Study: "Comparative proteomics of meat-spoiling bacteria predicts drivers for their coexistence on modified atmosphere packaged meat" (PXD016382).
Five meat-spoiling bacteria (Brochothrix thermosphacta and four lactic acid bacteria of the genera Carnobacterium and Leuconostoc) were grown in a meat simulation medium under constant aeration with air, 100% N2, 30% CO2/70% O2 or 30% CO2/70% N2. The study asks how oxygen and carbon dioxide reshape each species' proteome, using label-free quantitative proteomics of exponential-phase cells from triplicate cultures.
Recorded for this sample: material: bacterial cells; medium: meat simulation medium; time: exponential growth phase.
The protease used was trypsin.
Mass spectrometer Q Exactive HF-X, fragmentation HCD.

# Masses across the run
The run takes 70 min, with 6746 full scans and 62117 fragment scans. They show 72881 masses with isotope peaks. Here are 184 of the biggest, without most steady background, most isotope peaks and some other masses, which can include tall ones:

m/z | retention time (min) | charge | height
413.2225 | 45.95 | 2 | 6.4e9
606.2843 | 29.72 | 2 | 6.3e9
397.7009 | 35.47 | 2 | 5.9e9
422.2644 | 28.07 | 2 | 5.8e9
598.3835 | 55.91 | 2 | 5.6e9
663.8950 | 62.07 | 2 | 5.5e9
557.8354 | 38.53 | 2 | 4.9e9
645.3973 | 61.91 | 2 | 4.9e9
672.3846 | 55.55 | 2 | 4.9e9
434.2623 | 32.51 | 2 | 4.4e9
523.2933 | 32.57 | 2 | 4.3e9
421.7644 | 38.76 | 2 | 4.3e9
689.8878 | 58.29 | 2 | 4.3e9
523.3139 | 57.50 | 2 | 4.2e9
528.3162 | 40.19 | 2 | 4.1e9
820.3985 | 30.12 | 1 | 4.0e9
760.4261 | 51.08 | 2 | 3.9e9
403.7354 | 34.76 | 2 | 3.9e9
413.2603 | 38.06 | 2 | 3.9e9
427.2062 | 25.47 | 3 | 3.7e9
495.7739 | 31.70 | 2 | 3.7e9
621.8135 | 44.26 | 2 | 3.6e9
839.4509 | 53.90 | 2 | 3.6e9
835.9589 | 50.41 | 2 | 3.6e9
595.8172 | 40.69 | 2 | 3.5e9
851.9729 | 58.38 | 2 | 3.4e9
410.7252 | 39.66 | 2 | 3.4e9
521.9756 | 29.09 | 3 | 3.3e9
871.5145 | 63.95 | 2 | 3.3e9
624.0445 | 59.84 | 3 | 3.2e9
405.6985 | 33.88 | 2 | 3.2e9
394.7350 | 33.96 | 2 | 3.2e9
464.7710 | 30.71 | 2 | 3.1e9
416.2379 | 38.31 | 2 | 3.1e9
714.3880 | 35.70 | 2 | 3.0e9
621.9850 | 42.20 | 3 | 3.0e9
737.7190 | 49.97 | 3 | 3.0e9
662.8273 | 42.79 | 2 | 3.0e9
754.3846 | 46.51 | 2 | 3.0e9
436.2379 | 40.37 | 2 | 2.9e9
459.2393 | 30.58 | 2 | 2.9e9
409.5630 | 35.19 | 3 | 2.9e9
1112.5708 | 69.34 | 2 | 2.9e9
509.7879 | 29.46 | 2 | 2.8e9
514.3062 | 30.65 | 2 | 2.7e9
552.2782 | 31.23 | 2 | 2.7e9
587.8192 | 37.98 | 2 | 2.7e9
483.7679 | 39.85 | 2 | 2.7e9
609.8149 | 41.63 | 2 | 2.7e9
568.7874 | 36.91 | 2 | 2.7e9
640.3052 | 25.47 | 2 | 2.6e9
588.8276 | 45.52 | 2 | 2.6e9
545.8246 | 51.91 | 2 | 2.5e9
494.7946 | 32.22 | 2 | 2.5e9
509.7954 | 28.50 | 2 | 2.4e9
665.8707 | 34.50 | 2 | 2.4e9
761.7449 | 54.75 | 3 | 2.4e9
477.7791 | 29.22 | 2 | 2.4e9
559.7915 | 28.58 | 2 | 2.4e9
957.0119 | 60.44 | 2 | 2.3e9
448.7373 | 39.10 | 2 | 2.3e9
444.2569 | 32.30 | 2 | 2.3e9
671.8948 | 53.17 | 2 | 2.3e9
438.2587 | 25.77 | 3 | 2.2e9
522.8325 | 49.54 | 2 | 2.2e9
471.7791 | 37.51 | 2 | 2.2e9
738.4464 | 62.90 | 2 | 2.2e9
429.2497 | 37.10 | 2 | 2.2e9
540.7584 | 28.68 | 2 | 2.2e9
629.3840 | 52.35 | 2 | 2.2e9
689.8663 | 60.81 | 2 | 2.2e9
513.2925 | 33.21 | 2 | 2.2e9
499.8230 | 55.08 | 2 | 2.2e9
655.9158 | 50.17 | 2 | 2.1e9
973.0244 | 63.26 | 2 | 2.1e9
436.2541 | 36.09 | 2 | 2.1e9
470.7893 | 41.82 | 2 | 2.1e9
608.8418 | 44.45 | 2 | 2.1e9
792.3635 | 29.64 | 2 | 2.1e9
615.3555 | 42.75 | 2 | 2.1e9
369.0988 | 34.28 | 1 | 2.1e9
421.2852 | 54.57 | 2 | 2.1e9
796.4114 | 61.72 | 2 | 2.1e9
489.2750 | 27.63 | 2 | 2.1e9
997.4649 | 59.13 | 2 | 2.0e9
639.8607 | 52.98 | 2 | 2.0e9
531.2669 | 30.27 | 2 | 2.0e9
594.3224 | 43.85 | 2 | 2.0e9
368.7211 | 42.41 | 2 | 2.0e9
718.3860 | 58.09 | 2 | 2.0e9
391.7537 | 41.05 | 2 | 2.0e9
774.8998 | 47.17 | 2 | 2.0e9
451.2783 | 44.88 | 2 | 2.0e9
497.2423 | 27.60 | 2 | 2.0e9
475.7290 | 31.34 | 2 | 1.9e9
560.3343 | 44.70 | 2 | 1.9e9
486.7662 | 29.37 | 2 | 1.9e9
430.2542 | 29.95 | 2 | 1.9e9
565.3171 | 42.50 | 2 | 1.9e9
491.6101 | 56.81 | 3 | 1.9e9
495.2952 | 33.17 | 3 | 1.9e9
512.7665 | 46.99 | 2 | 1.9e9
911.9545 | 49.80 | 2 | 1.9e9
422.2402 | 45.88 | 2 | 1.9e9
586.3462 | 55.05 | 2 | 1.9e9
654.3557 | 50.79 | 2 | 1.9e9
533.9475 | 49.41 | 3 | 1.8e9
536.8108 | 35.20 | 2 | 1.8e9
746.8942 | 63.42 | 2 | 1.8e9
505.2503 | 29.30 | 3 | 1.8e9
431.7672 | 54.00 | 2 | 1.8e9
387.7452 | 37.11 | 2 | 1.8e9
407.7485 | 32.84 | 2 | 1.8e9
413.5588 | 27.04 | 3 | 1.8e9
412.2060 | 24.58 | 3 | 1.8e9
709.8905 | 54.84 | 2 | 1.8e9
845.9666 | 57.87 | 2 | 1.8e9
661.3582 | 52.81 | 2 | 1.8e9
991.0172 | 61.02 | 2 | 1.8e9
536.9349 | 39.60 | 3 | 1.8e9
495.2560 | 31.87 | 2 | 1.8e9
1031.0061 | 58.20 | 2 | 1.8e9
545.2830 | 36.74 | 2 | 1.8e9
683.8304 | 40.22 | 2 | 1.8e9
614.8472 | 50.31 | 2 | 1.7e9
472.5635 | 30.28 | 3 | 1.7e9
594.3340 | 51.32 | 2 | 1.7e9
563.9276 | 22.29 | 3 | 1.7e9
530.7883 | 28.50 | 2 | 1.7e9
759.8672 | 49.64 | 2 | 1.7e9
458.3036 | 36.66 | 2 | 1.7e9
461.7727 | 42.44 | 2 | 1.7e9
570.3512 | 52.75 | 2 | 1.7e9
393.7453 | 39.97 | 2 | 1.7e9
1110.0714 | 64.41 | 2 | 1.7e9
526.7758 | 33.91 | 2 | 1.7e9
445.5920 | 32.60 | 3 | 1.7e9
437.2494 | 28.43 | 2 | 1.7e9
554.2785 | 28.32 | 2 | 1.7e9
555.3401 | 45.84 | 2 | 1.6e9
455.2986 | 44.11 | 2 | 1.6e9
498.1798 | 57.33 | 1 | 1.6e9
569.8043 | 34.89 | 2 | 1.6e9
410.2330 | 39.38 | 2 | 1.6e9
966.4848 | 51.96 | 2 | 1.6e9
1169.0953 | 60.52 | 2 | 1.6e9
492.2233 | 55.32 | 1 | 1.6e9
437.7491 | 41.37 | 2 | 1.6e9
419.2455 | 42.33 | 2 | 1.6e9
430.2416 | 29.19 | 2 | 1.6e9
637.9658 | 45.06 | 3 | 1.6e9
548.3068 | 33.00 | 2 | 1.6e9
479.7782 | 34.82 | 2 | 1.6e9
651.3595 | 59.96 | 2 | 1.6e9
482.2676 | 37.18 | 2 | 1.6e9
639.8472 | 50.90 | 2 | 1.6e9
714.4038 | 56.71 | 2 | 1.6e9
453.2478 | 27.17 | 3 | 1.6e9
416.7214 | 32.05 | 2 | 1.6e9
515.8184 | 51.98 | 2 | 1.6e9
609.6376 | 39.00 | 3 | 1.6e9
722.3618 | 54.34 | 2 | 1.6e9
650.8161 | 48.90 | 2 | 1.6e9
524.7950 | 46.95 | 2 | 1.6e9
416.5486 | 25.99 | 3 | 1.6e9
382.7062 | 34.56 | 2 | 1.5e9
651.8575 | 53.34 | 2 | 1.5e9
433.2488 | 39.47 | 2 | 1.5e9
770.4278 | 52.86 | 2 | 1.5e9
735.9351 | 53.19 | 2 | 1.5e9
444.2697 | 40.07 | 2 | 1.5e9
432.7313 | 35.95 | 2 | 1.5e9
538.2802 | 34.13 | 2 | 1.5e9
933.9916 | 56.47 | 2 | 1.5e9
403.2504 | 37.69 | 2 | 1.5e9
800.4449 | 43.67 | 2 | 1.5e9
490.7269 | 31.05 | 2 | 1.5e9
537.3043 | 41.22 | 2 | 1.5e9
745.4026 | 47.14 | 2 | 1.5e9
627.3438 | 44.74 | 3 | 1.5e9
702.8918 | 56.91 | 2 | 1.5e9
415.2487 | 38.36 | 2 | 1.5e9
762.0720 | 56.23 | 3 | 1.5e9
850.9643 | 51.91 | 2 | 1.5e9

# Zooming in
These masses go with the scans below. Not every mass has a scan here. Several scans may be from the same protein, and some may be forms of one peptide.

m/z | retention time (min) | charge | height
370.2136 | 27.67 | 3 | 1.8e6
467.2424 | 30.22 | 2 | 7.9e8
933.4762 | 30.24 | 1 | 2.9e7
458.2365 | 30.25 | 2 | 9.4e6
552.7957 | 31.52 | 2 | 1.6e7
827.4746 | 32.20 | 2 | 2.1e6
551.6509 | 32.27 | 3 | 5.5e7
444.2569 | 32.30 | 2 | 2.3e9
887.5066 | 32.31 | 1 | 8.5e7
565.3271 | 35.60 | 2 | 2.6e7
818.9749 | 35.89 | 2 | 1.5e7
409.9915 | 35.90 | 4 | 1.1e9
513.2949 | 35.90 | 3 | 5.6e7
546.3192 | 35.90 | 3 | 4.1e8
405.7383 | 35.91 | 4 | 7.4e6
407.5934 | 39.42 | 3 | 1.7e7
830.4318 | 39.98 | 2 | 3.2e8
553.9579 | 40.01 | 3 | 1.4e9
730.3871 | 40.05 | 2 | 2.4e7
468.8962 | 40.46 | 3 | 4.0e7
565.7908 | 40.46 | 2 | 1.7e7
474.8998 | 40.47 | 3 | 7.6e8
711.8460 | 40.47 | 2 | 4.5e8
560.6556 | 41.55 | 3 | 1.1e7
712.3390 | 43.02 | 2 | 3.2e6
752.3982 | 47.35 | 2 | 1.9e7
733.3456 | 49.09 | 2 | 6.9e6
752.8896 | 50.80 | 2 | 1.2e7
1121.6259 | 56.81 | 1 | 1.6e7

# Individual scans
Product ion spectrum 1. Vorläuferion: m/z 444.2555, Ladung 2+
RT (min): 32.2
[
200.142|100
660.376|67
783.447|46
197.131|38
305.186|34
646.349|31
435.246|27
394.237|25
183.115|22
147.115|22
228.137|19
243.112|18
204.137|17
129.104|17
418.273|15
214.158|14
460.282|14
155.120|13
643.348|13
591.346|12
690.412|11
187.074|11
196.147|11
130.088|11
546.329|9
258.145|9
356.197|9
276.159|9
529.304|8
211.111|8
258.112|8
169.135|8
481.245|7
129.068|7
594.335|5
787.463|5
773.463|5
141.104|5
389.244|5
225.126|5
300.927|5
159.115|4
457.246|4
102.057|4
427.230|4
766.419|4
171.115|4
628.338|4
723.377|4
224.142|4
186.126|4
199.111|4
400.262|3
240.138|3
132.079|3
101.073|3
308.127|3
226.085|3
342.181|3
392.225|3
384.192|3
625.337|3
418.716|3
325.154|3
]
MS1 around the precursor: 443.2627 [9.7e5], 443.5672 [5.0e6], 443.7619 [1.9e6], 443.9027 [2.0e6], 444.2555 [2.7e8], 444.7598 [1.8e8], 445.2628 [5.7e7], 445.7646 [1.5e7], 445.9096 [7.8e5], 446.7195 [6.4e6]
Annotation:
y1 +K: 147.115
y2 +G: 204.137
y3 +T: 305.186
y4 +L: 418.273
y5 +Q: 546.329
y6 +N: 660.376
y7 +L: 773.463
b2 +NL: 228.137
b3 +N: 342.181
y1-H2O: 129.104
y1-NH3: 130.088
y2-H2O: 186.126
y4-H2O: 400.262
y5-NH3: 529.304
y6-NH3: 643.348
b2-NH3: 211.111
b3-NH3: 325.154
a2: 200.142
internal NQ: 243.112
internal LNQ: 356.197
internal NQLT: 457.246
imm Q: 101.073
Possible peptides:
1) NLNQLTGK (confidence 99%)
From: Small ribosomal subunit protein uS3 (rpsC, A0A2R7ZUJ7)

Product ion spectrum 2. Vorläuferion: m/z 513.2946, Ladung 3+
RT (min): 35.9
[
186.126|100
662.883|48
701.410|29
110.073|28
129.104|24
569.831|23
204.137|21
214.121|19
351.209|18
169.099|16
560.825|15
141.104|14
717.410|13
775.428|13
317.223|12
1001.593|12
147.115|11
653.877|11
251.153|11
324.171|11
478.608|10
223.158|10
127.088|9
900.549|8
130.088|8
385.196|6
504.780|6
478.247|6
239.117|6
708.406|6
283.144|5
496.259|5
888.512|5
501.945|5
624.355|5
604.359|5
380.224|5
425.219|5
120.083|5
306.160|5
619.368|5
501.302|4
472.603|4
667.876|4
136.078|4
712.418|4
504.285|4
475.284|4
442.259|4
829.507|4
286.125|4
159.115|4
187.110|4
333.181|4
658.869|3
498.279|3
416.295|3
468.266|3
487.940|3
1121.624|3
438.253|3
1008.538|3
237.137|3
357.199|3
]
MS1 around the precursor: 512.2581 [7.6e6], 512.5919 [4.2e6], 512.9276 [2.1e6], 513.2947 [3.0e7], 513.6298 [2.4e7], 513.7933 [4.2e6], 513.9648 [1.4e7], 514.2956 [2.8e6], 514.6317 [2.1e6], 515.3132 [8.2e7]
Annotation:
y1 +K: 147.115
y2 +G: 204.137
y3 +I: 317.223
y3++: 159.115
y4 +V: 416.295
y6 +GM: 604.359
y7 +P: 701.410
y7++: 351.209
y8 +K: 829.507
y9 +A: 900.549
y10 +T: 1001.593
y10++: 501.302
y11++ +H: 569.831
y12++ +V: 619.368
y13++ +S: 662.883
y14++ +V: 712.418
y14+++: 475.284
b2 +NV: 214.121
b13++: 667.876
y1-H2O: 129.104
y1-NH3: 130.088
y2-NH3: 187.110
y9-NH3++: 442.259
y11-NH3: 1121.624
y11-H2O++: 560.825
y13-H2O++: 653.877
b3-H2O: 283.144
b13-H2O++: 658.869
a2: 186.126
internal VH: 237.137
internal HT: 239.117
internal PGM: 286.125
internal SVH-H2O: 306.160
internal SVH: 324.171
internal PGMV: 385.196
internal SVHT: 425.219
internal HTAK: 438.253
internal PGMVI: 498.279
imm H: 110.073
Possible peptides:
1) NVSVHTAKPGMVIGK (confidence 99%)
From: Small ribosomal subunit protein uS3 (rpsC, A0A2R7ZUJ7)

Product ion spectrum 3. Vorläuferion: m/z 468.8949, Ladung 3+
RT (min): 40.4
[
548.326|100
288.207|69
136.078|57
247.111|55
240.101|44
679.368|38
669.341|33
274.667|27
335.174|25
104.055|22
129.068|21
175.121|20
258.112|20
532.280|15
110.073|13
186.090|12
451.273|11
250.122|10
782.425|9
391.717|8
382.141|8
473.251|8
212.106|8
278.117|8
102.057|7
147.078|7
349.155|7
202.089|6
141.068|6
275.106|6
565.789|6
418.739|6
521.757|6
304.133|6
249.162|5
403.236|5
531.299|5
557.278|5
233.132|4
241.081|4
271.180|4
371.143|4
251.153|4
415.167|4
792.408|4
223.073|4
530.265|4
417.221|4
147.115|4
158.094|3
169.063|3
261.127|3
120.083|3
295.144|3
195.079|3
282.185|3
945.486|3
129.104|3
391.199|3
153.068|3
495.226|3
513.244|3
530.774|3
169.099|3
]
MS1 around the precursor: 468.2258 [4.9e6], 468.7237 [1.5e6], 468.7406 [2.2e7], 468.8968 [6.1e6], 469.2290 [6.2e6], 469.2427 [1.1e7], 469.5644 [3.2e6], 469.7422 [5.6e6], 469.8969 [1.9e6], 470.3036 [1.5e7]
Annotation:
y1 +R: 175.121
y2 +L: 288.207
y3 +D: 403.236
y4 +E: 532.280
y5 +H: 669.341
y5++: 335.174
y6 +L: 782.425
y6++: 391.717
y7 +Y: 945.486
y7++: 473.251
y9++ +AN: 565.789
b2 +[-18.0106]-EY: 275.106
y1-NH3: 158.094
y2-NH3: 271.180
y8-NH3++: 521.757
y9-NH3++: 557.278
a2: 247.111
internal AN: 186.090
internal NY-CO: 250.122
internal LH: 251.153
internal NY: 278.117
internal YAN: 349.155
internal HED: 382.141
internal LHED: 495.226
imm E: 102.057
imm H: 110.073
imm Y: 136.078
Possible peptides:
1) [-18.0106]-EYANYLHEDLR (confidence 70%)
2) other (confidence 30%)
From: Small ribosomal subunit protein uS3 (rpsC, A0A2R7ZUJ7), if the peptide is right

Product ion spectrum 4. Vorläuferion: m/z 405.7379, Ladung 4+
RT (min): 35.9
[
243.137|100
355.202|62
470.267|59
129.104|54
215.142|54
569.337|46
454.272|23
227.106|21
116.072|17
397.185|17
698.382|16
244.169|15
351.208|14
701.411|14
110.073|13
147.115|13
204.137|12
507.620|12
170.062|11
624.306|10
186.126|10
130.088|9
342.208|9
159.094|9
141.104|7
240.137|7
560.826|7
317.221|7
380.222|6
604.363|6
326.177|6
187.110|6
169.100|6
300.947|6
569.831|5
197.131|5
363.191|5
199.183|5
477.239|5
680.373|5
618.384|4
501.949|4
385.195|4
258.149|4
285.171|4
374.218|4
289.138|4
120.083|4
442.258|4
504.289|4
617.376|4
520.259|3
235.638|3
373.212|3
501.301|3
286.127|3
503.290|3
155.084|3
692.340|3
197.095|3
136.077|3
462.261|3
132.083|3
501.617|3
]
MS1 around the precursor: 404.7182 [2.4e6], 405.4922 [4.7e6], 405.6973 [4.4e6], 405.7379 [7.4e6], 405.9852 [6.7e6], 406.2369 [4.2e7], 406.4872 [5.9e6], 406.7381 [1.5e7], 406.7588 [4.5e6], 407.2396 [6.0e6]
Annotation:
y1 +K: 147.115
y2 +G: 204.137
y3 +I: 317.221
y6 +GMV: 604.363
y7 +P: 701.411
y7++: 351.208
y10++ +TAK: 501.301
y11++ +H: 569.831
y11+++: 380.222
y13+++ +SV: 442.258
y15+++ +N[-17.0265]V: 507.620
b2 +VN[-17.0265]: 197.095
y1-H2O: 129.104
y1-NH3: 130.088
y2-H2O: 186.126
y2-NH3: 187.110
y11-H2O++: 560.826
a2: 169.100
imm H: 110.073
Possible peptides:
1) VN[-17.0265]VSVHTAKPGMVIGK (confidence 35%)
2) other (confidence 65%)
From: Small ribosomal subunit protein uS3 (rpsC, A0A2R7ZUJ7), if the peptide is right

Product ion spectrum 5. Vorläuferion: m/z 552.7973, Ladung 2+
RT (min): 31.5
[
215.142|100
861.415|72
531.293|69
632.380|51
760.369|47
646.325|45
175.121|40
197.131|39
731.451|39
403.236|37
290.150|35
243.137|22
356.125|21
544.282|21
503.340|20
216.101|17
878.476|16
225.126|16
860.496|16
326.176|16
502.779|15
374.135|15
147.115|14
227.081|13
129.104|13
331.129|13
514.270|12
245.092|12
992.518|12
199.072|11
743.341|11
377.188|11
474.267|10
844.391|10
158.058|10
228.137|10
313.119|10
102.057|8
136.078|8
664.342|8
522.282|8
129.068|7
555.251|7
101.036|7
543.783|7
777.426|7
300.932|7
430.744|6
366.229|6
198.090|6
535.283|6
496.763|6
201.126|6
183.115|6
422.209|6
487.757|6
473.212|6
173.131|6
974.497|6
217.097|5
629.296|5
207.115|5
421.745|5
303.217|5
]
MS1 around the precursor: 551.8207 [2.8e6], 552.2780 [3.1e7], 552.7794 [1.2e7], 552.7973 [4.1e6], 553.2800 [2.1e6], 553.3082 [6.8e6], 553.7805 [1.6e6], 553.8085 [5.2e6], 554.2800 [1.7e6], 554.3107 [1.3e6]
Annotation:
y1 +K: 147.115
y2 +R: 303.217
y4 +SL: 503.340
y5 +E: 632.380
y6 +V: 731.451
y6++: 366.229
y7 +E: 860.496
y8++ +S: 474.267
y9++ +G: 502.779
b1 +[+43.0058]-G: 101.036
b2 +G: 158.058
b3 +S: 245.092
b4 +E: 374.135
y1-H2O: 129.104
y7-H2O++: 421.745
b3-H2O: 227.081
b4-H2O: 356.125
a3: 217.097
p-H2O++: 543.783
p-NH3++: 544.282
imm E: 102.057
Possible peptides:
1) [+43.0058]-GGSEVESLRK (confidence 80%)
2) other (confidence 20%)
From: Small ribosomal subunit protein uS3 (rpsC, A0A2R7ZUJ7), if the peptide is right

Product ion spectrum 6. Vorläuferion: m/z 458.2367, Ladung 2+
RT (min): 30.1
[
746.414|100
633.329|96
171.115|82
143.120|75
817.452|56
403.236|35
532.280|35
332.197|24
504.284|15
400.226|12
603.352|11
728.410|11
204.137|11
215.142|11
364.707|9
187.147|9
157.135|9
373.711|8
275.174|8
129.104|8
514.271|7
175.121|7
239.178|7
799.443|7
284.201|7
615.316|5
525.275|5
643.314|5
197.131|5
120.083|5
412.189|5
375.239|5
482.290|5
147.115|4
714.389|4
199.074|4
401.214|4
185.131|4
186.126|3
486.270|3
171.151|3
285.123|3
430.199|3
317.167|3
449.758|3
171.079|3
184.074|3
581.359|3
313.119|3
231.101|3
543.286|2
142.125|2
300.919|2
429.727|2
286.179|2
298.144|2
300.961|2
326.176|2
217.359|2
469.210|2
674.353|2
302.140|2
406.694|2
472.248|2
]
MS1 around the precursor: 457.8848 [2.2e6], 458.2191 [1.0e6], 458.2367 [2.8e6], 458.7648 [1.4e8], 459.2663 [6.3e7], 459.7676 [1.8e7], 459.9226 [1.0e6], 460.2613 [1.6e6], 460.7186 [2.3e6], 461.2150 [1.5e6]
Annotation:
y1 +R: 175.121
y3 +SL: 375.239
y4 +E: 504.284
y5 +V: 603.352
y6 +E[-18.0106]: 714.389
y7++ +S: 401.214
y8++ +G: 429.727
b4: 313.119
b5 +V: 412.189
y4-H2O: 486.270
b3-H2O: 184.074
a4: 285.123
Possible peptides:
1) GGSE[-18.0106]VESLR (confidence 30%)
2) GGS[-18.0106]EVESLR (confidence 5%)
3) other (confidence 65%)
Positional isomers that this scan does not fully resolve.
From: Small ribosomal subunit protein uS3 (rpsC, A0A2R7ZUJ7), if the peptide is right

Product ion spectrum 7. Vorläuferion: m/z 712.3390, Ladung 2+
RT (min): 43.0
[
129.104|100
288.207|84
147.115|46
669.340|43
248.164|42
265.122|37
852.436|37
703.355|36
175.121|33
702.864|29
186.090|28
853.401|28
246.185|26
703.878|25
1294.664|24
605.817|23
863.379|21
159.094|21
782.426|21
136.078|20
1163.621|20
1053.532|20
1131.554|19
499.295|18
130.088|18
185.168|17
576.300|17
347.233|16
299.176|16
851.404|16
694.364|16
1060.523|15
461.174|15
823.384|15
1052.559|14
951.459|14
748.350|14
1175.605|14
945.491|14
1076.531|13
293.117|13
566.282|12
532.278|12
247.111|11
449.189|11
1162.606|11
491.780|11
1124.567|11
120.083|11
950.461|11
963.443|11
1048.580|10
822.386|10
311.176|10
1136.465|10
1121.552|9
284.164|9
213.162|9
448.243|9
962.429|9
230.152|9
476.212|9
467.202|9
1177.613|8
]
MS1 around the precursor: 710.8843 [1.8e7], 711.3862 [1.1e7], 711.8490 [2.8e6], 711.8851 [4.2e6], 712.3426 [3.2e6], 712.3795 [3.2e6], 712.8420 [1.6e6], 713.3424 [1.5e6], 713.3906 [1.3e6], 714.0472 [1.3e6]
Annotation:
y1 +R: 175.121
y2 +L: 288.207
y4 +ED: 532.278
y5 +H: 669.340
y6 +L: 782.426
y7 +Y: 945.491
y8 +N[+0.9840]: 1060.523
y9 +A: 1131.554
y9++: 566.282
b2 +EY: 293.117
b9: 1136.465
b4-H2O: 461.174
a2: 265.122
imm Y: 136.078
Possible peptides:
1) EYAN[+0.9840]YLHEDLR (confidence 99%)
From: Small ribosomal subunit protein uS3 (rpsC, A0A2R7ZUJ7)

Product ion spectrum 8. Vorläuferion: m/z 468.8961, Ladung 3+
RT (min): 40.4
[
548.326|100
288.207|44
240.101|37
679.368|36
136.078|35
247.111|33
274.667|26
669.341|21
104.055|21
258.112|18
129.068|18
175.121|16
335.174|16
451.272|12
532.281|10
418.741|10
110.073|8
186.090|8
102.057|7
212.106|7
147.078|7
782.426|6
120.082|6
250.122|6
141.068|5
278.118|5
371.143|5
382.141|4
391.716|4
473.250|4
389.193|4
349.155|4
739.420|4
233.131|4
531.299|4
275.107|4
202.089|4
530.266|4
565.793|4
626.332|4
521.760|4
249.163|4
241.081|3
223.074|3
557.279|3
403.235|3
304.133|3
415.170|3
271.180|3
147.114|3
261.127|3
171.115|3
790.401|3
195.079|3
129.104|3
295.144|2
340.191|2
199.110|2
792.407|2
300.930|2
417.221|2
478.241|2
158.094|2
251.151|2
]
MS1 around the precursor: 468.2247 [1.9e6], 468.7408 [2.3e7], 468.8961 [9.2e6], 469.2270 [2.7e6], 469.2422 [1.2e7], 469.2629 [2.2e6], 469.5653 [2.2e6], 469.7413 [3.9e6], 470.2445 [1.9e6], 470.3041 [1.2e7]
Compared with scan 7, the neutral mass is about 19.00 Da lighter. The peaks in common include scan 7's y1, y2, y4, y5 and y6.
Annotation:
y1 +R: 175.121
y2 +L: 288.207
y3 +D: 403.235
y4 +E: 532.281
y5 +H: 669.341
y5++: 335.174
y6 +L: 782.426
y6++: 391.716
y7++ +Y: 473.250
y8++ +N: 530.266
y9++ +A: 565.793
b2 +[-18.0106]-EY: 275.107
y1-NH3: 158.094
y2-NH3: 271.180
y8-NH3++: 521.760
y9-NH3++: 557.279
a2: 247.111
internal YAN: 349.155
internal HED: 382.141
imm E: 102.057
imm H: 110.073
imm Y: 136.078
Possible peptides:
1) [-18.0106]-EYANYLHEDLR (confidence 70%)
2) other (confidence 30%)
From: Small ribosomal subunit protein uS3 (rpsC, A0A2R7ZUJ7), if the peptide is right

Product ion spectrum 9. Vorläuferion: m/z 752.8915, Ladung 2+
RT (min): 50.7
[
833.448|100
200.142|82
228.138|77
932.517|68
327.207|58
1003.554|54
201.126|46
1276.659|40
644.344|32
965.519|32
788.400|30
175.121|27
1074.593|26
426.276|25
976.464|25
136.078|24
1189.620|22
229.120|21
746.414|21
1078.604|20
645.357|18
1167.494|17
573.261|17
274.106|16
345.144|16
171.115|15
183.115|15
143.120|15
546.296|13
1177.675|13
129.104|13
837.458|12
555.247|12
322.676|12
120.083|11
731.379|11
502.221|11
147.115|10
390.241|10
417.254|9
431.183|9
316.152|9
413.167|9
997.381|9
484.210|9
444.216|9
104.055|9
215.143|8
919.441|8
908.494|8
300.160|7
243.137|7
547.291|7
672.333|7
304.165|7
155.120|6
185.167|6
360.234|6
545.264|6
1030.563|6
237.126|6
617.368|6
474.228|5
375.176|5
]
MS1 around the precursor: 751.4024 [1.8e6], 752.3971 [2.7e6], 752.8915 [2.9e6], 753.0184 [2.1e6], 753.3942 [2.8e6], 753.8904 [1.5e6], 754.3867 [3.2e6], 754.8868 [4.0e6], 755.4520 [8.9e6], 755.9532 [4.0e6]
Annotation:
y1 +R: 175.121
y2 +E: 304.165
y3 +I: 417.254
y4 +E: 546.296
y6 +TV: 746.414
y7 +S: 833.448
y8 +V: 932.517
y9 +A: 1003.554
y10 +A: 1074.593
y11 +D: 1189.620
y12 +S: 1276.659
b2 +N[+0.9840]L: 229.120
b3 +S: 316.152
b4 +D: 431.183
b5 +A: 502.221
b6 +A: 573.261
b7 +V: 672.333
b4-H2O: 413.167
b5-H2O: 484.210
b6-H2O: 555.247
a2: 201.126
a5: 474.228
a6: 545.264
internal AV-CO: 143.120
internal AV: 171.115
internal EI-CO: 215.143
internal EI: 243.137
internal SDA: 274.106
internal SDAA: 345.144
Possible peptides:
1) N[+0.9840]LSDAAVSTVEIER (confidence 98%)
From: Small ribosomal subunit protein uS3 (rpsC, A0A2R7ZUJ7)

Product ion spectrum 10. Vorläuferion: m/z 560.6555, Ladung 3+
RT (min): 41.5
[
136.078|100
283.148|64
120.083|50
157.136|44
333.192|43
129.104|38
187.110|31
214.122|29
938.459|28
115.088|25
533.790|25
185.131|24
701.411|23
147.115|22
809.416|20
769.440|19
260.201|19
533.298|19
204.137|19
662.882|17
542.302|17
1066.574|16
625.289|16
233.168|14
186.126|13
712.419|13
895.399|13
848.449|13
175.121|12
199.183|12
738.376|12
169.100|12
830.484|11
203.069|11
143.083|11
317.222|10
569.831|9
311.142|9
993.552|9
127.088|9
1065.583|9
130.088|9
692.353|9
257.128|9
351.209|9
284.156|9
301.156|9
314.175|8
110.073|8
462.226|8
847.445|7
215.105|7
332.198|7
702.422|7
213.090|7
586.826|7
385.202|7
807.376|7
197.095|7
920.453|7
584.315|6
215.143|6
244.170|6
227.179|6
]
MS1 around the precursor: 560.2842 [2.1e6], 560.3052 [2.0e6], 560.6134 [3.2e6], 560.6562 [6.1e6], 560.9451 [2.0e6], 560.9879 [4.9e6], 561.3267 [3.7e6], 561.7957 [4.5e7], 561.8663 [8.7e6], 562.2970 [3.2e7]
Against scan 2, this peptide measures about 142.08 Da heavier. Shared peaks include that scan's y1, y2, y3, y7, y7++, y11++, y13++ and y14++.
Annotation:
y1 +K: 147.115
y2 +G: 204.137
y3 +I: 317.222
y7: 701.411
y7++: 351.209
y11++: 569.831
y13++ +SV: 662.882
y14++ +V: 712.419
y15++ +N: 769.440
b1 +[+43.0058]-V: 143.083
b2 +N: 257.128
b5 +VSV: 542.302
y1-H2O: 129.104
y1-NH3: 130.088
y2-H2O: 186.126
y2-NH3: 187.110
a1: 115.088
internal NVS: 301.156
imm H: 110.073
Possible peptides:
1) [+43.0058]-VNVSVHTAKPGMVIGK (confidence 85%)
2) other (confidence 15%)
From: Small ribosomal subunit protein uS3 (rpsC, A0A2R7ZUJ7)

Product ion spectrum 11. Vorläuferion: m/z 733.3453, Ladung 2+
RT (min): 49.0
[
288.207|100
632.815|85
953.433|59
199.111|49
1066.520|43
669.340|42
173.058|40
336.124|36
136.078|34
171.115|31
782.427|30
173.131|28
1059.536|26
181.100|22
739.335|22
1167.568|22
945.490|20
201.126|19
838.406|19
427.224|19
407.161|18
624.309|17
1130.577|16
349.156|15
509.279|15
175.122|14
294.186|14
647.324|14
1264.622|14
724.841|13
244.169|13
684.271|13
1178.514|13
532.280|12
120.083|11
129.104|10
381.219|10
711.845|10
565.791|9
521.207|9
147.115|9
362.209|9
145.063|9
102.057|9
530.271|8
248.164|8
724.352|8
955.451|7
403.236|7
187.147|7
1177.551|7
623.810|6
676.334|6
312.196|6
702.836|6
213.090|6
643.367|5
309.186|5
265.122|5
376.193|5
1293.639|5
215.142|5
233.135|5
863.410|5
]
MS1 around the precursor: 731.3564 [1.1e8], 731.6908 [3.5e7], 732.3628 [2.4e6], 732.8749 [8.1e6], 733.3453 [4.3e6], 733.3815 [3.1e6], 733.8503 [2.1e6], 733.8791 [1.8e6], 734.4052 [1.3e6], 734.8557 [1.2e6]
Compared with scan 7, the neutral mass is about 42.01 Da heavier. Shared peaks include scan 7's y1, y2, y4, y5, y6 and y7.
Annotation:
y1 +R: 175.122
y2 +L: 288.207
y3 +D: 403.236
y4 +E: 532.280
y5 +H: 669.340
y6 +L: 782.427
y7 +Y: 945.490
y8 +N: 1059.536
y8++: 530.271
y9 +A: 1130.577
y9++: 565.791
y10 +Y: 1293.639
y10++: 647.324
b1 +[+43.0058]-E: 173.058
b2 +Y: 336.124
b3 +A: 407.161
b4 +N: 521.207
b5 +Y: 684.271
a1: 145.063
p-NH3++: 724.841
internal YAN: 349.156
imm E: 102.057
imm Y: 136.078
Possible peptides:
1) [+43.0058]-EYANYLHEDLR (confidence 90%)
From: Small ribosomal subunit protein uS3 (rpsC, A0A2R7ZUJ7)

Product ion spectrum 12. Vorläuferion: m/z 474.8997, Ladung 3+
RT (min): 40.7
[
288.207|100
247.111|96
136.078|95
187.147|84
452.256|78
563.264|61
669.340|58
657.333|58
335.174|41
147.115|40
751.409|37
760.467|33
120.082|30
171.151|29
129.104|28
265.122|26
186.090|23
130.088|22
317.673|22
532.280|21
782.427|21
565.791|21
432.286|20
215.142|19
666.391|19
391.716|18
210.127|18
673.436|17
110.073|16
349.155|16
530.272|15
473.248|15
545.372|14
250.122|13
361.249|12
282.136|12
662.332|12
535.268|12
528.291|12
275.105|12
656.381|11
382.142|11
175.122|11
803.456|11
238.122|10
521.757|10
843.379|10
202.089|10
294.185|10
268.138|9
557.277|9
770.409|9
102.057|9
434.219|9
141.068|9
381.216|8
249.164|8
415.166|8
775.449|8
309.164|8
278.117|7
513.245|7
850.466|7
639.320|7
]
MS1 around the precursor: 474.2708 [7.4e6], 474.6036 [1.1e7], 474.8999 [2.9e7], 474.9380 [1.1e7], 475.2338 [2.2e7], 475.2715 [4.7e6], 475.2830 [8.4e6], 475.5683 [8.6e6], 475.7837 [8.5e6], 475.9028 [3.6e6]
Compared with scan 7, the neutral mass is about 0.99 Da lighter. Recurring here: that scan's y1, y2, y4, y5 and y6. Moved by the same mass, divided by the ion's charge: that scan's y9++ to 565.791.
Annotation:
y1 +R: 175.122
y2 +L: 288.207
y4 +ED: 532.280
y5 +H: 669.340
y5++: 335.174
y6 +L: 782.427
y6++: 391.716
y7++ +Y: 473.248
y8++ +N: 530.272
y9++ +A: 565.791
y8-NH3++: 521.757
y9-NH3++: 557.277
b2-H2O: 275.105
a1: 102.057
a2: 265.122
internal YAN: 349.155
internal HED: 382.142
imm H: 110.073
imm Y: 136.078
Possible peptides:
1) EYANYLHEDLR (confidence 99%)
From: Small ribosomal subunit protein uS3 (rpsC, A0A2R7ZUJ7)

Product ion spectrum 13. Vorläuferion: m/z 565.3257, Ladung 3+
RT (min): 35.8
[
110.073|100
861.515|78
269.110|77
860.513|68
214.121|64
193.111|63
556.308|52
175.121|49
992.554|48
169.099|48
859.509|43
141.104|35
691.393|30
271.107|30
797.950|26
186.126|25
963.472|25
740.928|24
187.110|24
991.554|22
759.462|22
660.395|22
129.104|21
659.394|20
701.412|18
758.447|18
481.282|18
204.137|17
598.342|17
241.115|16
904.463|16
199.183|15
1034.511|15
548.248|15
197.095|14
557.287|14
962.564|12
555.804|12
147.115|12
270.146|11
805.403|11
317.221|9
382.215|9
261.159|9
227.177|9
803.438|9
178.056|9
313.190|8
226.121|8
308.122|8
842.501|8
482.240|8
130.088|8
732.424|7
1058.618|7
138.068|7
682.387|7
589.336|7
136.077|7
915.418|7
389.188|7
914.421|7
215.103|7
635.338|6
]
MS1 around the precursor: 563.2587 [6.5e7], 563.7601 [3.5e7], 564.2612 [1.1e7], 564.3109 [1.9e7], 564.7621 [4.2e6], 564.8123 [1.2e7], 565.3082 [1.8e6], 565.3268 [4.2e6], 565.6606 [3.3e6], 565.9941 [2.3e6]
Relative to scan 10, the neutral mass is about 14.01 Da heavier. The peaks in common include scan 10's y1, y2, y3 and y7.
Annotation:
y1 +K: 147.115
y2 +G: 204.137
y3 +I: 317.221
y7: 701.412
y10 +TAK[+57.0215]: 1058.618
y11++ +H: 598.342
y13++ +SV: 691.393
y14++ +V: 740.928
y15++ +N: 797.950
b2 +VN: 214.121
b3 +V: 313.190
y1-H2O: 129.104
y1-NH3: 130.088
y2-NH3: 187.110
y11-H2O++: 589.336
y13-H2O++: 682.387
b2-NH3: 197.095
b4-H2O: 382.215
b5-H2O: 481.282
a2: 186.126
imm H: 110.073
Possible peptides:
1) VNVSVHTAK[+57.0215]PGMVIGK (confidence 65%)
2) VNVSVH[+57.0215]TAKPGMVIGK (confidence 5%)
3) other (confidence 30%)
Positional isomers that this scan does not fully resolve.
From: Small ribosomal subunit protein uS3 (rpsC, A0A2R7ZUJ7), if the peptide is right

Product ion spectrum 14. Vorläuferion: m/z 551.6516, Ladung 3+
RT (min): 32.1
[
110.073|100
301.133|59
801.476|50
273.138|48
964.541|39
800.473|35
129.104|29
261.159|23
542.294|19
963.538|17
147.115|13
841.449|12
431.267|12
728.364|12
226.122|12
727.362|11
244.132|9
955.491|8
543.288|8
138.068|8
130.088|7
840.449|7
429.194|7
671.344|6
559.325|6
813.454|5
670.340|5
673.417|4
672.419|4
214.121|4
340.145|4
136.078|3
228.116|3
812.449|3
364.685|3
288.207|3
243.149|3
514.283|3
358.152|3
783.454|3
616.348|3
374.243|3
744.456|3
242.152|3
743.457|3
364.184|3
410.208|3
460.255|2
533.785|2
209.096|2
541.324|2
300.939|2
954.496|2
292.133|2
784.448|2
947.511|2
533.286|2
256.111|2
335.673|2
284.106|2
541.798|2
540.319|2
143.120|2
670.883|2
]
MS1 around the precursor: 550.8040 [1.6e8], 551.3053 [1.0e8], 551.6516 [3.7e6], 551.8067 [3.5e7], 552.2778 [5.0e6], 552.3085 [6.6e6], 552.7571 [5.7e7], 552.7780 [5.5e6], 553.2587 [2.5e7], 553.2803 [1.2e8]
Annotation:
y1 +K: 147.115
y13++: 670.883
b2 +VN: 214.121
y1-NH3: 130.088
b9-NH3++: 460.255
imm H: 110.073
Possible peptides:
1) VNVSVHTAKPGM[+15.9949]VIGK (confidence 60%)
2) other (confidence 40%)
From: Small ribosomal subunit protein uS3 (rpsC, A0A2R7ZUJ7), if the peptide is right

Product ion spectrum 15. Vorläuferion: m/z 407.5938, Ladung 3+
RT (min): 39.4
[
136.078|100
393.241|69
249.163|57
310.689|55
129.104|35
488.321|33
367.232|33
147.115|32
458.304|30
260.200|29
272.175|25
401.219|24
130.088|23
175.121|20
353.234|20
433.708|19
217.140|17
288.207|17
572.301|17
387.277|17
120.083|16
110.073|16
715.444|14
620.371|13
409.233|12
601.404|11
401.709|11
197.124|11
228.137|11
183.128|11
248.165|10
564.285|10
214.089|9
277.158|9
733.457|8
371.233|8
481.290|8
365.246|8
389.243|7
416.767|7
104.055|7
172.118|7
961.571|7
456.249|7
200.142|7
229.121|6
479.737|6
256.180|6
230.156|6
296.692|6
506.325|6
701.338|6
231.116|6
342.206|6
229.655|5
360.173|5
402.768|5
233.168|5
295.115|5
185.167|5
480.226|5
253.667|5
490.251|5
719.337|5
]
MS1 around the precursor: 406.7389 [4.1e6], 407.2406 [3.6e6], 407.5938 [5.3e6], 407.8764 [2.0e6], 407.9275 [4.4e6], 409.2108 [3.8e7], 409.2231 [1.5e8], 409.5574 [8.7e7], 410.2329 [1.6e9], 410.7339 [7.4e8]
Annotation:
y1 +K: 147.115
y2 +I: 260.200
y3 +E: 389.243
y5 +IV: 601.404
y6 +N: 715.444
b2 +RV: 256.180
b3 +H: 393.241
b3++: 197.124
b4 +I: 506.325
b4++: 253.667
b5 +N: 620.371
b5++: 310.689
b6 +I: 733.457
b6++: 367.232
b7++ +V: 416.767
b8 +E: 961.571
b8++: 481.290
y1-H2O: 129.104
y1-NH3: 130.088
y3-H2O: 371.233
b2-NH3++: 120.083
a3: 365.246
internal IVE: 342.206
internal NIVE: 456.249
imm H: 110.073
Possible peptides:
1) RVHINIVEIK (confidence 99%)
From: Small ribosomal subunit protein uS3 (rpsC, A0A2R7ZUJ7)

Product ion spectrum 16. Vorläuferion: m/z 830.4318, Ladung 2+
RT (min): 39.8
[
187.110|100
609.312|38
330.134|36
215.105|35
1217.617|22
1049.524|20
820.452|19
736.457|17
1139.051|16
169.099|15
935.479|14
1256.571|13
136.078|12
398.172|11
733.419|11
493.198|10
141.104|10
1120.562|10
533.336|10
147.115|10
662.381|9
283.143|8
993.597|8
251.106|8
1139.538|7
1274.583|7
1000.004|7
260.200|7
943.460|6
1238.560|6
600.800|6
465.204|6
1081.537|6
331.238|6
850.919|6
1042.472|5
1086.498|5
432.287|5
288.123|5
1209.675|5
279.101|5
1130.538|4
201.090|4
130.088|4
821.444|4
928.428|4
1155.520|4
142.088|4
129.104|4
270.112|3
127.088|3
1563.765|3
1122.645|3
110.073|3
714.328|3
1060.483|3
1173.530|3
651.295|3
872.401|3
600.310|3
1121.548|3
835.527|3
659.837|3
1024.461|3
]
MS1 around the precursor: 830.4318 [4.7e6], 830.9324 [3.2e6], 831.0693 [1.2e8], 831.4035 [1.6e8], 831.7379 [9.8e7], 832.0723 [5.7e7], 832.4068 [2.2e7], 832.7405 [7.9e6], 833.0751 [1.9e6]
Annotation:
y6: 736.457
y7 +V: 835.527
y9 +GT: 993.597
y10 +E: 1122.645
y11 +S: 1209.675
b2 +AE: 201.090
b3 +S: 288.123
b3-H2O: 270.112
imm H: 110.073
imm Y: 136.078
Possible peptides:
1) AESYSEGTVPLHTLR (confidence 90%)
From: Small ribosomal subunit protein uS3 (rpsC, A0A2R7ZUJ7)
Likely interfering peptide: DVDYINAHGTSTPANDSAETTAIK (3+, m/z 831.07): y1 147.115, b2 215.105, y2 260.200, b3 330.134, y3 331.238, y4 432.287, b4 493.198, y5 533.336, y6 662.381, y7 733.419, y8 820.452, b8 928.428, y9 935.479, y10 1049.524, b10 1086.498, y11 1120.562, b11 1173.530, y12 1217.617, b12 1274.583, y16 1563.765

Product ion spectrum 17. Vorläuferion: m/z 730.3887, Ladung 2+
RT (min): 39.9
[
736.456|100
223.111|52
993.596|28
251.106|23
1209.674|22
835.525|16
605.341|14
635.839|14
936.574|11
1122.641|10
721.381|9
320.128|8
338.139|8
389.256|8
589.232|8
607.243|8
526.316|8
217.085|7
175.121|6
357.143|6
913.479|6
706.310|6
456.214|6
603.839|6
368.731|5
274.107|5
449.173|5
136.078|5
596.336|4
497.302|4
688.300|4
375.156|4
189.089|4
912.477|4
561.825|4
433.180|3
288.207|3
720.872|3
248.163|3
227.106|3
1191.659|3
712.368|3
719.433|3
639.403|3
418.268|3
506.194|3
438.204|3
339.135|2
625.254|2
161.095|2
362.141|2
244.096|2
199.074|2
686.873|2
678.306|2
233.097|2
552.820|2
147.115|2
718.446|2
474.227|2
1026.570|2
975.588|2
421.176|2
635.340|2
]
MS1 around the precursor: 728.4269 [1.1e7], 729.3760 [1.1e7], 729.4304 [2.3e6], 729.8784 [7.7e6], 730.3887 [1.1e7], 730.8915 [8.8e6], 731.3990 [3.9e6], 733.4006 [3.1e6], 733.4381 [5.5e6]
Against scan 16, this peptide measures about 200.09 Da lighter. Shared peaks include that scan's y6, y7, y9, y10 and y11.
Annotation:
y1 +R: 175.121
y2 +L: 288.207
y3 +T: 389.256
y4 +H: 526.316
y5 +L: 639.403
y6 +P: 736.456
y6++: 368.731
y7 +V: 835.525
y7++: 418.268
y8 +T: 936.574
y9 +G: 993.596
y9++: 497.302
y10 +E: 1122.641
y10++: 561.825
y11 +S: 1209.674
y11++: 605.341
y12++ +Y: 686.873
b2 +SY: 251.106
b3 +S: 338.139
b6 +EGT: 625.254
y6-H2O: 718.446
y6-NH3: 719.433
y9-H2O: 975.588
y10-H2O++: 552.820
y11-H2O: 1191.659
y11-H2O++: 596.336
b2-H2O: 233.097
b3-H2O: 320.128
b4-H2O: 449.173
b5-H2O: 506.194
b6-H2O: 607.243
b7-H2O: 706.310
a2: 223.111
p-H2O++: 721.381
internal SE-CO: 189.089
internal SE-H2O: 199.074
internal SE: 217.085
internal SEG: 274.107
internal SEGT: 375.156
imm Y: 136.078
Possible peptides:
1) SYSEGTVPLHTLR (confidence 99%)
From: Small ribosomal subunit protein uS3 (rpsC, A0A2R7ZUJ7)

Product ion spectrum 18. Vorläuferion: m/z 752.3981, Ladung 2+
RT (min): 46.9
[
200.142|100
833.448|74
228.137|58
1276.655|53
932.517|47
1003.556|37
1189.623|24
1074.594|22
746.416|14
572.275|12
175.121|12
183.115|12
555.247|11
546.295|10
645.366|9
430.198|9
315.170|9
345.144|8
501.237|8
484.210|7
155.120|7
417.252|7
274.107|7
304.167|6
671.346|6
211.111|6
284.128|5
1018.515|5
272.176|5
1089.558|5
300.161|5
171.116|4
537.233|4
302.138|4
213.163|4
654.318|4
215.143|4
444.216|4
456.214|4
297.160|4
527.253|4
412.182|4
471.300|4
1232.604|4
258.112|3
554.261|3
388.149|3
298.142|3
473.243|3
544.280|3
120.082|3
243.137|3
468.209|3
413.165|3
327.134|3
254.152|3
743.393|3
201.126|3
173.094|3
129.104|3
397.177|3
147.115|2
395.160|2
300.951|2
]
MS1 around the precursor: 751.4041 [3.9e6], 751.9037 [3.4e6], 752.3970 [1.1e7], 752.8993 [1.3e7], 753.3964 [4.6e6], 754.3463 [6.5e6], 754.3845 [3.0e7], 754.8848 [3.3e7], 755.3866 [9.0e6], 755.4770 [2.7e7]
Against scan 9, the neutral mass is about 0.99 Da lighter. Shared peaks include scan 9's y4, y6, y7, y8, y9, y10, y11 and y12. Shifted by that mass: scan 9's b2 to 228.137, b3 to 315.170, b4 to 430.198, b5 to 501.237, b6 to 572.275.
Annotation:
y1 +R: 175.121
y2 +E: 304.167
y3 +I: 417.252
y4 +E: 546.295
y5 +V: 645.366
y6 +T: 746.416
y7 +S: 833.448
y8 +V: 932.517
y9 +A: 1003.556
y10 +A: 1074.594
y11 +D: 1189.623
y12 +S: 1276.655
b2 +NL: 228.137
b3 +S: 315.170
b4 +D: 430.198
b5 +A: 501.237
b6 +A: 572.275
b7 +V: 671.346
b2-NH3: 211.111
b3-H2O: 297.160
b3-NH3: 298.142
b5-NH3: 484.210
b6-H2O: 554.261
b6-NH3: 555.247
b7-NH3: 654.318
a2: 200.142
a5: 473.243
a6: 544.280
p-H2O++: 743.393
internal AV: 171.116
internal LS-H2O: 183.115
internal LS: 201.126
internal EI-CO: 215.143
internal EI: 243.137
internal DAA: 258.112
internal SDA: 274.107
internal SDAA: 345.144
Possible peptides:
1) NLSDAAVSTVEIER (confidence 99%)
From: Small ribosomal subunit protein uS3 (rpsC, A0A2R7ZUJ7)

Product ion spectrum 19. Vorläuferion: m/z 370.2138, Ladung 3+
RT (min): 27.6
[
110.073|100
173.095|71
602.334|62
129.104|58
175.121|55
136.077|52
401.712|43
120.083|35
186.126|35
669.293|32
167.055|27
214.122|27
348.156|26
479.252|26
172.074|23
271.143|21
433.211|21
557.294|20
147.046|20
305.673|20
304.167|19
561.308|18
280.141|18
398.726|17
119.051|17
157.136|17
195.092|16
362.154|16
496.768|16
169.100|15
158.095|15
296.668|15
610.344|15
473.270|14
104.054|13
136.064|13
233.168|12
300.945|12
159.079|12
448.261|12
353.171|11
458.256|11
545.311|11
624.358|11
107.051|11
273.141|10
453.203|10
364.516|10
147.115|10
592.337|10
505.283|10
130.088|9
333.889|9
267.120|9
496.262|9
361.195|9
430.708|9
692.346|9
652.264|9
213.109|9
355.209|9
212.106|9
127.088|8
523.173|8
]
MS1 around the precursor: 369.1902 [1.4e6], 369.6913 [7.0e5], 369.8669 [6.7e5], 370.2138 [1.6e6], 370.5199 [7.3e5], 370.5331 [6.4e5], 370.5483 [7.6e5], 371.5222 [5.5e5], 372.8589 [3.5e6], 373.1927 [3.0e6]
Annotation:
y2 +PG: 173.095
y6: 610.344
y6++: 305.673
y7++ +V: 355.209
y8++ +S: 398.726
y9++ +V: 448.261
y10++ +N: 505.283
b2 +VN: 214.122
y6-H2O++: 296.668
y10-NH3++: 496.768
a2: 186.126
imm H: 110.073
Possible peptides:
1) VNVSVHTAKPG (confidence 99%)
From: Small ribosomal subunit protein uS3 (rpsC, A0A2R7ZUJ7)

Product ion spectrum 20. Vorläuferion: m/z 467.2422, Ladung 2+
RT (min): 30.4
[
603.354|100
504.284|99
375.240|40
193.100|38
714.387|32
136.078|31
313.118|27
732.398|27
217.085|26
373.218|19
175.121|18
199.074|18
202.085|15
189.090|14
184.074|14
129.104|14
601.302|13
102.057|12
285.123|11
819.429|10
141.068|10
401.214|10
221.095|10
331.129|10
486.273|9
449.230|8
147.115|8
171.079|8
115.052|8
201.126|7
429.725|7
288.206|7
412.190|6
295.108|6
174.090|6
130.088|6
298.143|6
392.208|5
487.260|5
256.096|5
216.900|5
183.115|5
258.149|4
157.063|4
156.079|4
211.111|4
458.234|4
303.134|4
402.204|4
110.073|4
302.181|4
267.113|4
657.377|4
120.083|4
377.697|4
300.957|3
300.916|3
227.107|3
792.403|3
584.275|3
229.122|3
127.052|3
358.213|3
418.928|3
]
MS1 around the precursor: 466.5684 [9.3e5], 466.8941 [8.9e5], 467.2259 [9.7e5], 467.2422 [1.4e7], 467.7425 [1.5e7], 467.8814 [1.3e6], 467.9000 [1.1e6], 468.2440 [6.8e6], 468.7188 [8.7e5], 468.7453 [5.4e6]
Annotation:
y1 +R: 175.121
y2 +L: 288.206
y3 +S: 375.240
y4 +E: 504.284
y5 +V: 603.354
y5++: 302.181
y6 +E: 732.398
y7 +S: 819.429
b2 +GG: 115.052
b3 +S: 202.085
b4 +E: 331.129
y3-NH3: 358.213
y4-H2O: 486.273
y4-NH3: 487.260
y6-H2O: 714.387
y7-H2O++: 401.214
y8-H2O++: 429.725
b3-H2O: 184.074
b4-H2O: 313.118
b5-H2O: 412.190
a3: 174.090
a4: 303.134
p-H2O++: 458.234
internal SL-H2O: 183.115
internal SE-CO: 189.090
internal SE-H2O: 199.074
internal SL: 201.126
internal EV-H2O: 211.111
internal SE: 217.085
internal EV: 229.122
imm E: 102.057
Possible peptides:
1) GGSEVESLR (confidence 99%)
From: Small ribosomal subunit protein uS3 (rpsC, A0A2R7ZUJ7)

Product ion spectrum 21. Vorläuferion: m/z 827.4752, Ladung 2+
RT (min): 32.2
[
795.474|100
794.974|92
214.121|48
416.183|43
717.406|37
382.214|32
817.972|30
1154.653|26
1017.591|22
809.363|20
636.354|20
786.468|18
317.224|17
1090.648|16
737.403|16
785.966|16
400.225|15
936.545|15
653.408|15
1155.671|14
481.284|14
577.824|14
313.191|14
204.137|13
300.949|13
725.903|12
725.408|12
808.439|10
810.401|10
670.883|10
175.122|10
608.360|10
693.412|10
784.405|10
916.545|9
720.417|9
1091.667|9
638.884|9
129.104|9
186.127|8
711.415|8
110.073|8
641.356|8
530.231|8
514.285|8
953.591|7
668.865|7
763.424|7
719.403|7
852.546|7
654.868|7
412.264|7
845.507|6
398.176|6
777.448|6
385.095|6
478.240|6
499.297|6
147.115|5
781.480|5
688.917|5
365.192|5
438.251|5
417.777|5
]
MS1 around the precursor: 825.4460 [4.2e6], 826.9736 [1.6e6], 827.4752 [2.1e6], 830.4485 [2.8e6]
Annotation:
y1 +K: 147.115
y2 +G: 204.137
y3 +I: 317.224
y7: 717.406
y8 +K: 845.507
y9 +A: 916.545
y10 +T: 1017.591
y11 +H: 1154.653
y11++: 577.824
y13++ +SV: 670.883
y14++ +V: 720.417
y15++ +N: 777.448
b2 +VN: 214.121
b3 +V: 313.191
b4 +S: 400.225
b5 +V: 499.297
b6 +H: 636.354
b7 +T: 737.403
b8 +A: 808.439
b9 +K: 936.545
b13++: 668.865
b14++ +I: 725.408
y1-H2O: 129.104
y7-CH4SO: 653.408
y9-CH4SO: 852.546
y10-CH4SO: 953.591
y11-CH4SO: 1090.648
y13-CH4SO++: 638.884
y14-H2O++: 711.415
b4-H2O: 382.214
b5-H2O: 481.284
b7-H2O: 719.403
a2: 186.127
a6: 608.360
p-CH4SO++: 794.974
p-H2O++: 817.972
internal HTAK: 438.251
imm H: 110.073
p-CH4SO++ iso1: 795.474
Possible peptides:
1) VNVSVHTAKPGM[+15.9949]VIGK selected as M+1 (confidence 75%)
2) VNVSVHTAKP[+15.9949]GMVIGK selected as M+1 (confidence 20%)
Positional isomers that this scan does not fully resolve.
From: Small ribosomal subunit protein uS3 (rpsC, A0A2R7ZUJ7)

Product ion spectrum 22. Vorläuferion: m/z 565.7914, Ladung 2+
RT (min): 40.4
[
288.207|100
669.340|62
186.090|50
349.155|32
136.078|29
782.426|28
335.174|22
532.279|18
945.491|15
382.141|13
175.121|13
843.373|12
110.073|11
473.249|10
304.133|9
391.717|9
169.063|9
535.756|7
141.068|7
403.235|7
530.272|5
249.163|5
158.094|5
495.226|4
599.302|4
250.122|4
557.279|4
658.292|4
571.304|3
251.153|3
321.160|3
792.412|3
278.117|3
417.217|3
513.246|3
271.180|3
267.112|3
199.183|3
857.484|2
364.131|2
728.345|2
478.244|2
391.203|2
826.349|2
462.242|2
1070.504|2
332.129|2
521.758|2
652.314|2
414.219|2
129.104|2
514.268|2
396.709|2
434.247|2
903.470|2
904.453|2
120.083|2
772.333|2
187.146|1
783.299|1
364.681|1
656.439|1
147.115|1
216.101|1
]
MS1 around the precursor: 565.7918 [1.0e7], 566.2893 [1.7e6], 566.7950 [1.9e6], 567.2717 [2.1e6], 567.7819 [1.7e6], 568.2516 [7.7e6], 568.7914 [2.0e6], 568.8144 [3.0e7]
Compared with scan 12, this peptide measures about 292.11 Da lighter. The two peak together, so the shorter may have broken off the longer in the ion source. Recurring here: scan 12's y2, y4, y5, y5++, y6, y6++, y7++ and y8++.
Annotation:
y1 +R: 175.121
y2 +L: 288.207
y3 +D: 403.235
y4 +E: 532.279
y5 +H: 669.340
y5++: 335.174
y6 +L: 782.426
y6++: 391.717
y7 +Y: 945.491
y7++: 473.249
y8++ +N: 530.272
b2 +AN: 186.090
b3 +Y: 349.155
b4 +L: 462.242
b5 +H: 599.302
b6 +E: 728.345
b7 +D: 843.373
y2-NH3: 271.180
y4-H2O: 514.268
y5-NH3: 652.314
y8-NH3++: 521.758
b2-NH3: 169.063
b3-NH3: 332.129
b7-NH3: 826.349
a2: 158.094
a3: 321.160
a4: 434.247
a5: 571.304
p-NH3++: 557.279
internal NY-CO: 250.122
internal LH: 251.153
internal HE: 267.112
internal NY: 278.117
internal HED-H2O: 364.131
internal HED: 382.141
internal NYL: 391.203
internal YLH: 414.219
internal LHED: 495.226
imm H: 110.073
imm Y: 136.078
Possible peptides:
1) ANYLHEDLR (confidence 99%)
From: Small ribosomal subunit protein uS3 (rpsC, A0A2R7ZUJ7)

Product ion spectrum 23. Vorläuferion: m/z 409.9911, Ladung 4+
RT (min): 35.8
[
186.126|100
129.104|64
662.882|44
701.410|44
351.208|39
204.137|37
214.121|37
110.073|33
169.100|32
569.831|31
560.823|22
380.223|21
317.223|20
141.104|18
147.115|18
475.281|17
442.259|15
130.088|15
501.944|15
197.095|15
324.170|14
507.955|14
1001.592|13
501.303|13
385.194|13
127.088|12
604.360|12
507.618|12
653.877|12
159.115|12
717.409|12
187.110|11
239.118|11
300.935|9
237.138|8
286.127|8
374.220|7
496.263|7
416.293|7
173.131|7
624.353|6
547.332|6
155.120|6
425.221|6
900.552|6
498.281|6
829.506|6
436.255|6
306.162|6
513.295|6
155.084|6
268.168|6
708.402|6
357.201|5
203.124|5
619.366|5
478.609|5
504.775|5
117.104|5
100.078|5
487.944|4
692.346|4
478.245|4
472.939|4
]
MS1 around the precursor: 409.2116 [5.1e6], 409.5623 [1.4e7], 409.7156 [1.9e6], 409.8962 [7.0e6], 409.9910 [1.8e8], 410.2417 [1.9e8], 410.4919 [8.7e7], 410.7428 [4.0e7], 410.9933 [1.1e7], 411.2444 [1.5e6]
Relative to scan 10, this peptide measures about 43.01 Da lighter. The peaks in common include that scan's y1, y2, y3, y7, y7++, y11++ and y13++. Moved by the same mass: that scan's b2 to 214.121.
Annotation:
y1 +K: 147.115
y2 +G: 204.137
y3 +I: 317.223
y3++: 159.115
y4 +V: 416.293
y5 +M: 547.332
y6 +G: 604.360
y7 +P: 701.410
y7++: 351.208
y8 +K: 829.506
y9 +A: 900.552
y10 +T: 1001.592
y10++: 501.303
y11++ +H: 569.831
y11+++: 380.223
y12++ +V: 619.366
y13++ +S: 662.882
y13+++: 442.259
y14+++ +V: 475.281
y15+++ +N: 513.295
b2 +VN: 214.121
b14++: 717.409
b14+++: 478.609
y1-H2O: 129.104
y1-NH3: 130.088
y2-NH3: 187.110
y11-H2O++: 560.823
y13-H2O++: 653.877
b2-NH3: 197.095
b14-H2O++: 708.402
a2: 186.126
internal PG-CO: 127.088
internal PG: 155.084
internal VH: 237.138
internal HT: 239.118
internal PGM: 286.127
internal SVH-H2O: 306.162
internal SVH: 324.170
internal PGMV: 385.194
internal SVHT: 425.221
internal PGMVI: 498.281
imm H: 110.073
Possible peptides:
1) VNVSVHTAKPGMVIGK (confidence 99%)
From: Small ribosomal subunit protein uS3 (rpsC, A0A2R7ZUJ7)

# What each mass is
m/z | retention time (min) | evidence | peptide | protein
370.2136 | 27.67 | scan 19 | VNVSVHTAKPG | rpsC
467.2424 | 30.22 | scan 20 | GGSEVESLR | rpsC
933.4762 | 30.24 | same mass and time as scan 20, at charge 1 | GGSEVESLR | rpsC
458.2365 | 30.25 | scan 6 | GGSE[-18.0106]VESLR (only a guess) | rpsC, if the peptide is right
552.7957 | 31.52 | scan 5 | [+43.0058]-GGSEVESLRK (uncertain) | rpsC, if the peptide is right
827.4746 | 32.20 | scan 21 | VNVSVHTAKPGM[+15.9949]VIGK selected as M+1 (site uncertain) | rpsC
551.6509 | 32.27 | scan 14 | VNVSVHTAKPGM[+15.9949]VIGK (uncertain) | rpsC, if the peptide is right
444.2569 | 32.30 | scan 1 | NLNQLTGK | rpsC
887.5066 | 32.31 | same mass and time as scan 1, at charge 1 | NLNQLTGK | rpsC
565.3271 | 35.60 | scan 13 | VNVSVHTAK[+57.0215]PGMVIGK (uncertain) | rpsC, if the peptide is right
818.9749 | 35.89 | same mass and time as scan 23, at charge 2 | VNVSVHTAKPGMVIGK | rpsC
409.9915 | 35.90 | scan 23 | VNVSVHTAKPGMVIGK | rpsC
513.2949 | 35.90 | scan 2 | NVSVHTAKPGMVIGK | rpsC
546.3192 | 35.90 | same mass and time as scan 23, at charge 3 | VNVSVHTAKPGMVIGK | rpsC
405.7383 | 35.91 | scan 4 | VN[-17.0265]VSVHTAKPGMVIGK (only a guess) | rpsC, if the peptide is right
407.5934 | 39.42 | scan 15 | RVHINIVEIK | rpsC
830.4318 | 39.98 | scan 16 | AESYSEGTVPLHTLR | rpsC
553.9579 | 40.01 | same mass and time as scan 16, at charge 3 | AESYSEGTVPLHTLR | rpsC
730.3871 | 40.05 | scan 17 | SYSEGTVPLHTLR | rpsC
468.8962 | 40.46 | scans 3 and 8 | [-18.0106]-EYANYLHEDLR (uncertain) | rpsC, if the peptide is right
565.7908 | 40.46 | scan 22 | ANYLHEDLR | rpsC
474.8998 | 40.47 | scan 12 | EYANYLHEDLR | rpsC
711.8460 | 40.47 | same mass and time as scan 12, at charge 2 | EYANYLHEDLR | rpsC
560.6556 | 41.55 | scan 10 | [+43.0058]-VNVSVHTAKPGMVIGK | rpsC
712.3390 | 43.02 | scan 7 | EYAN[+0.9840]YLHEDLR | rpsC
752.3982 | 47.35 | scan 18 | NLSDAAVSTVEIER | rpsC
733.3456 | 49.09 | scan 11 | [+43.0058]-EYANYLHEDLR | rpsC
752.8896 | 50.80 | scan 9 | N[+0.9840]LSDAAVSTVEIER | rpsC
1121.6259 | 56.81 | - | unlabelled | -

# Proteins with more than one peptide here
- Scans 1, 2, 7, 9, 10, 11, 12, 15, 16, 17, 18, 19, 20, 21, 22 and 23: 11 peptides of Small ribosomal subunit protein uS3 (rpsC, A0A2R7ZUJ7). These scans cover residues 27-37, 45-58, 63-87, 89-106 and 164-178 of its 218 residues. Scans 3, 4, 5, 6, 8, 13 and 14 may belong here too.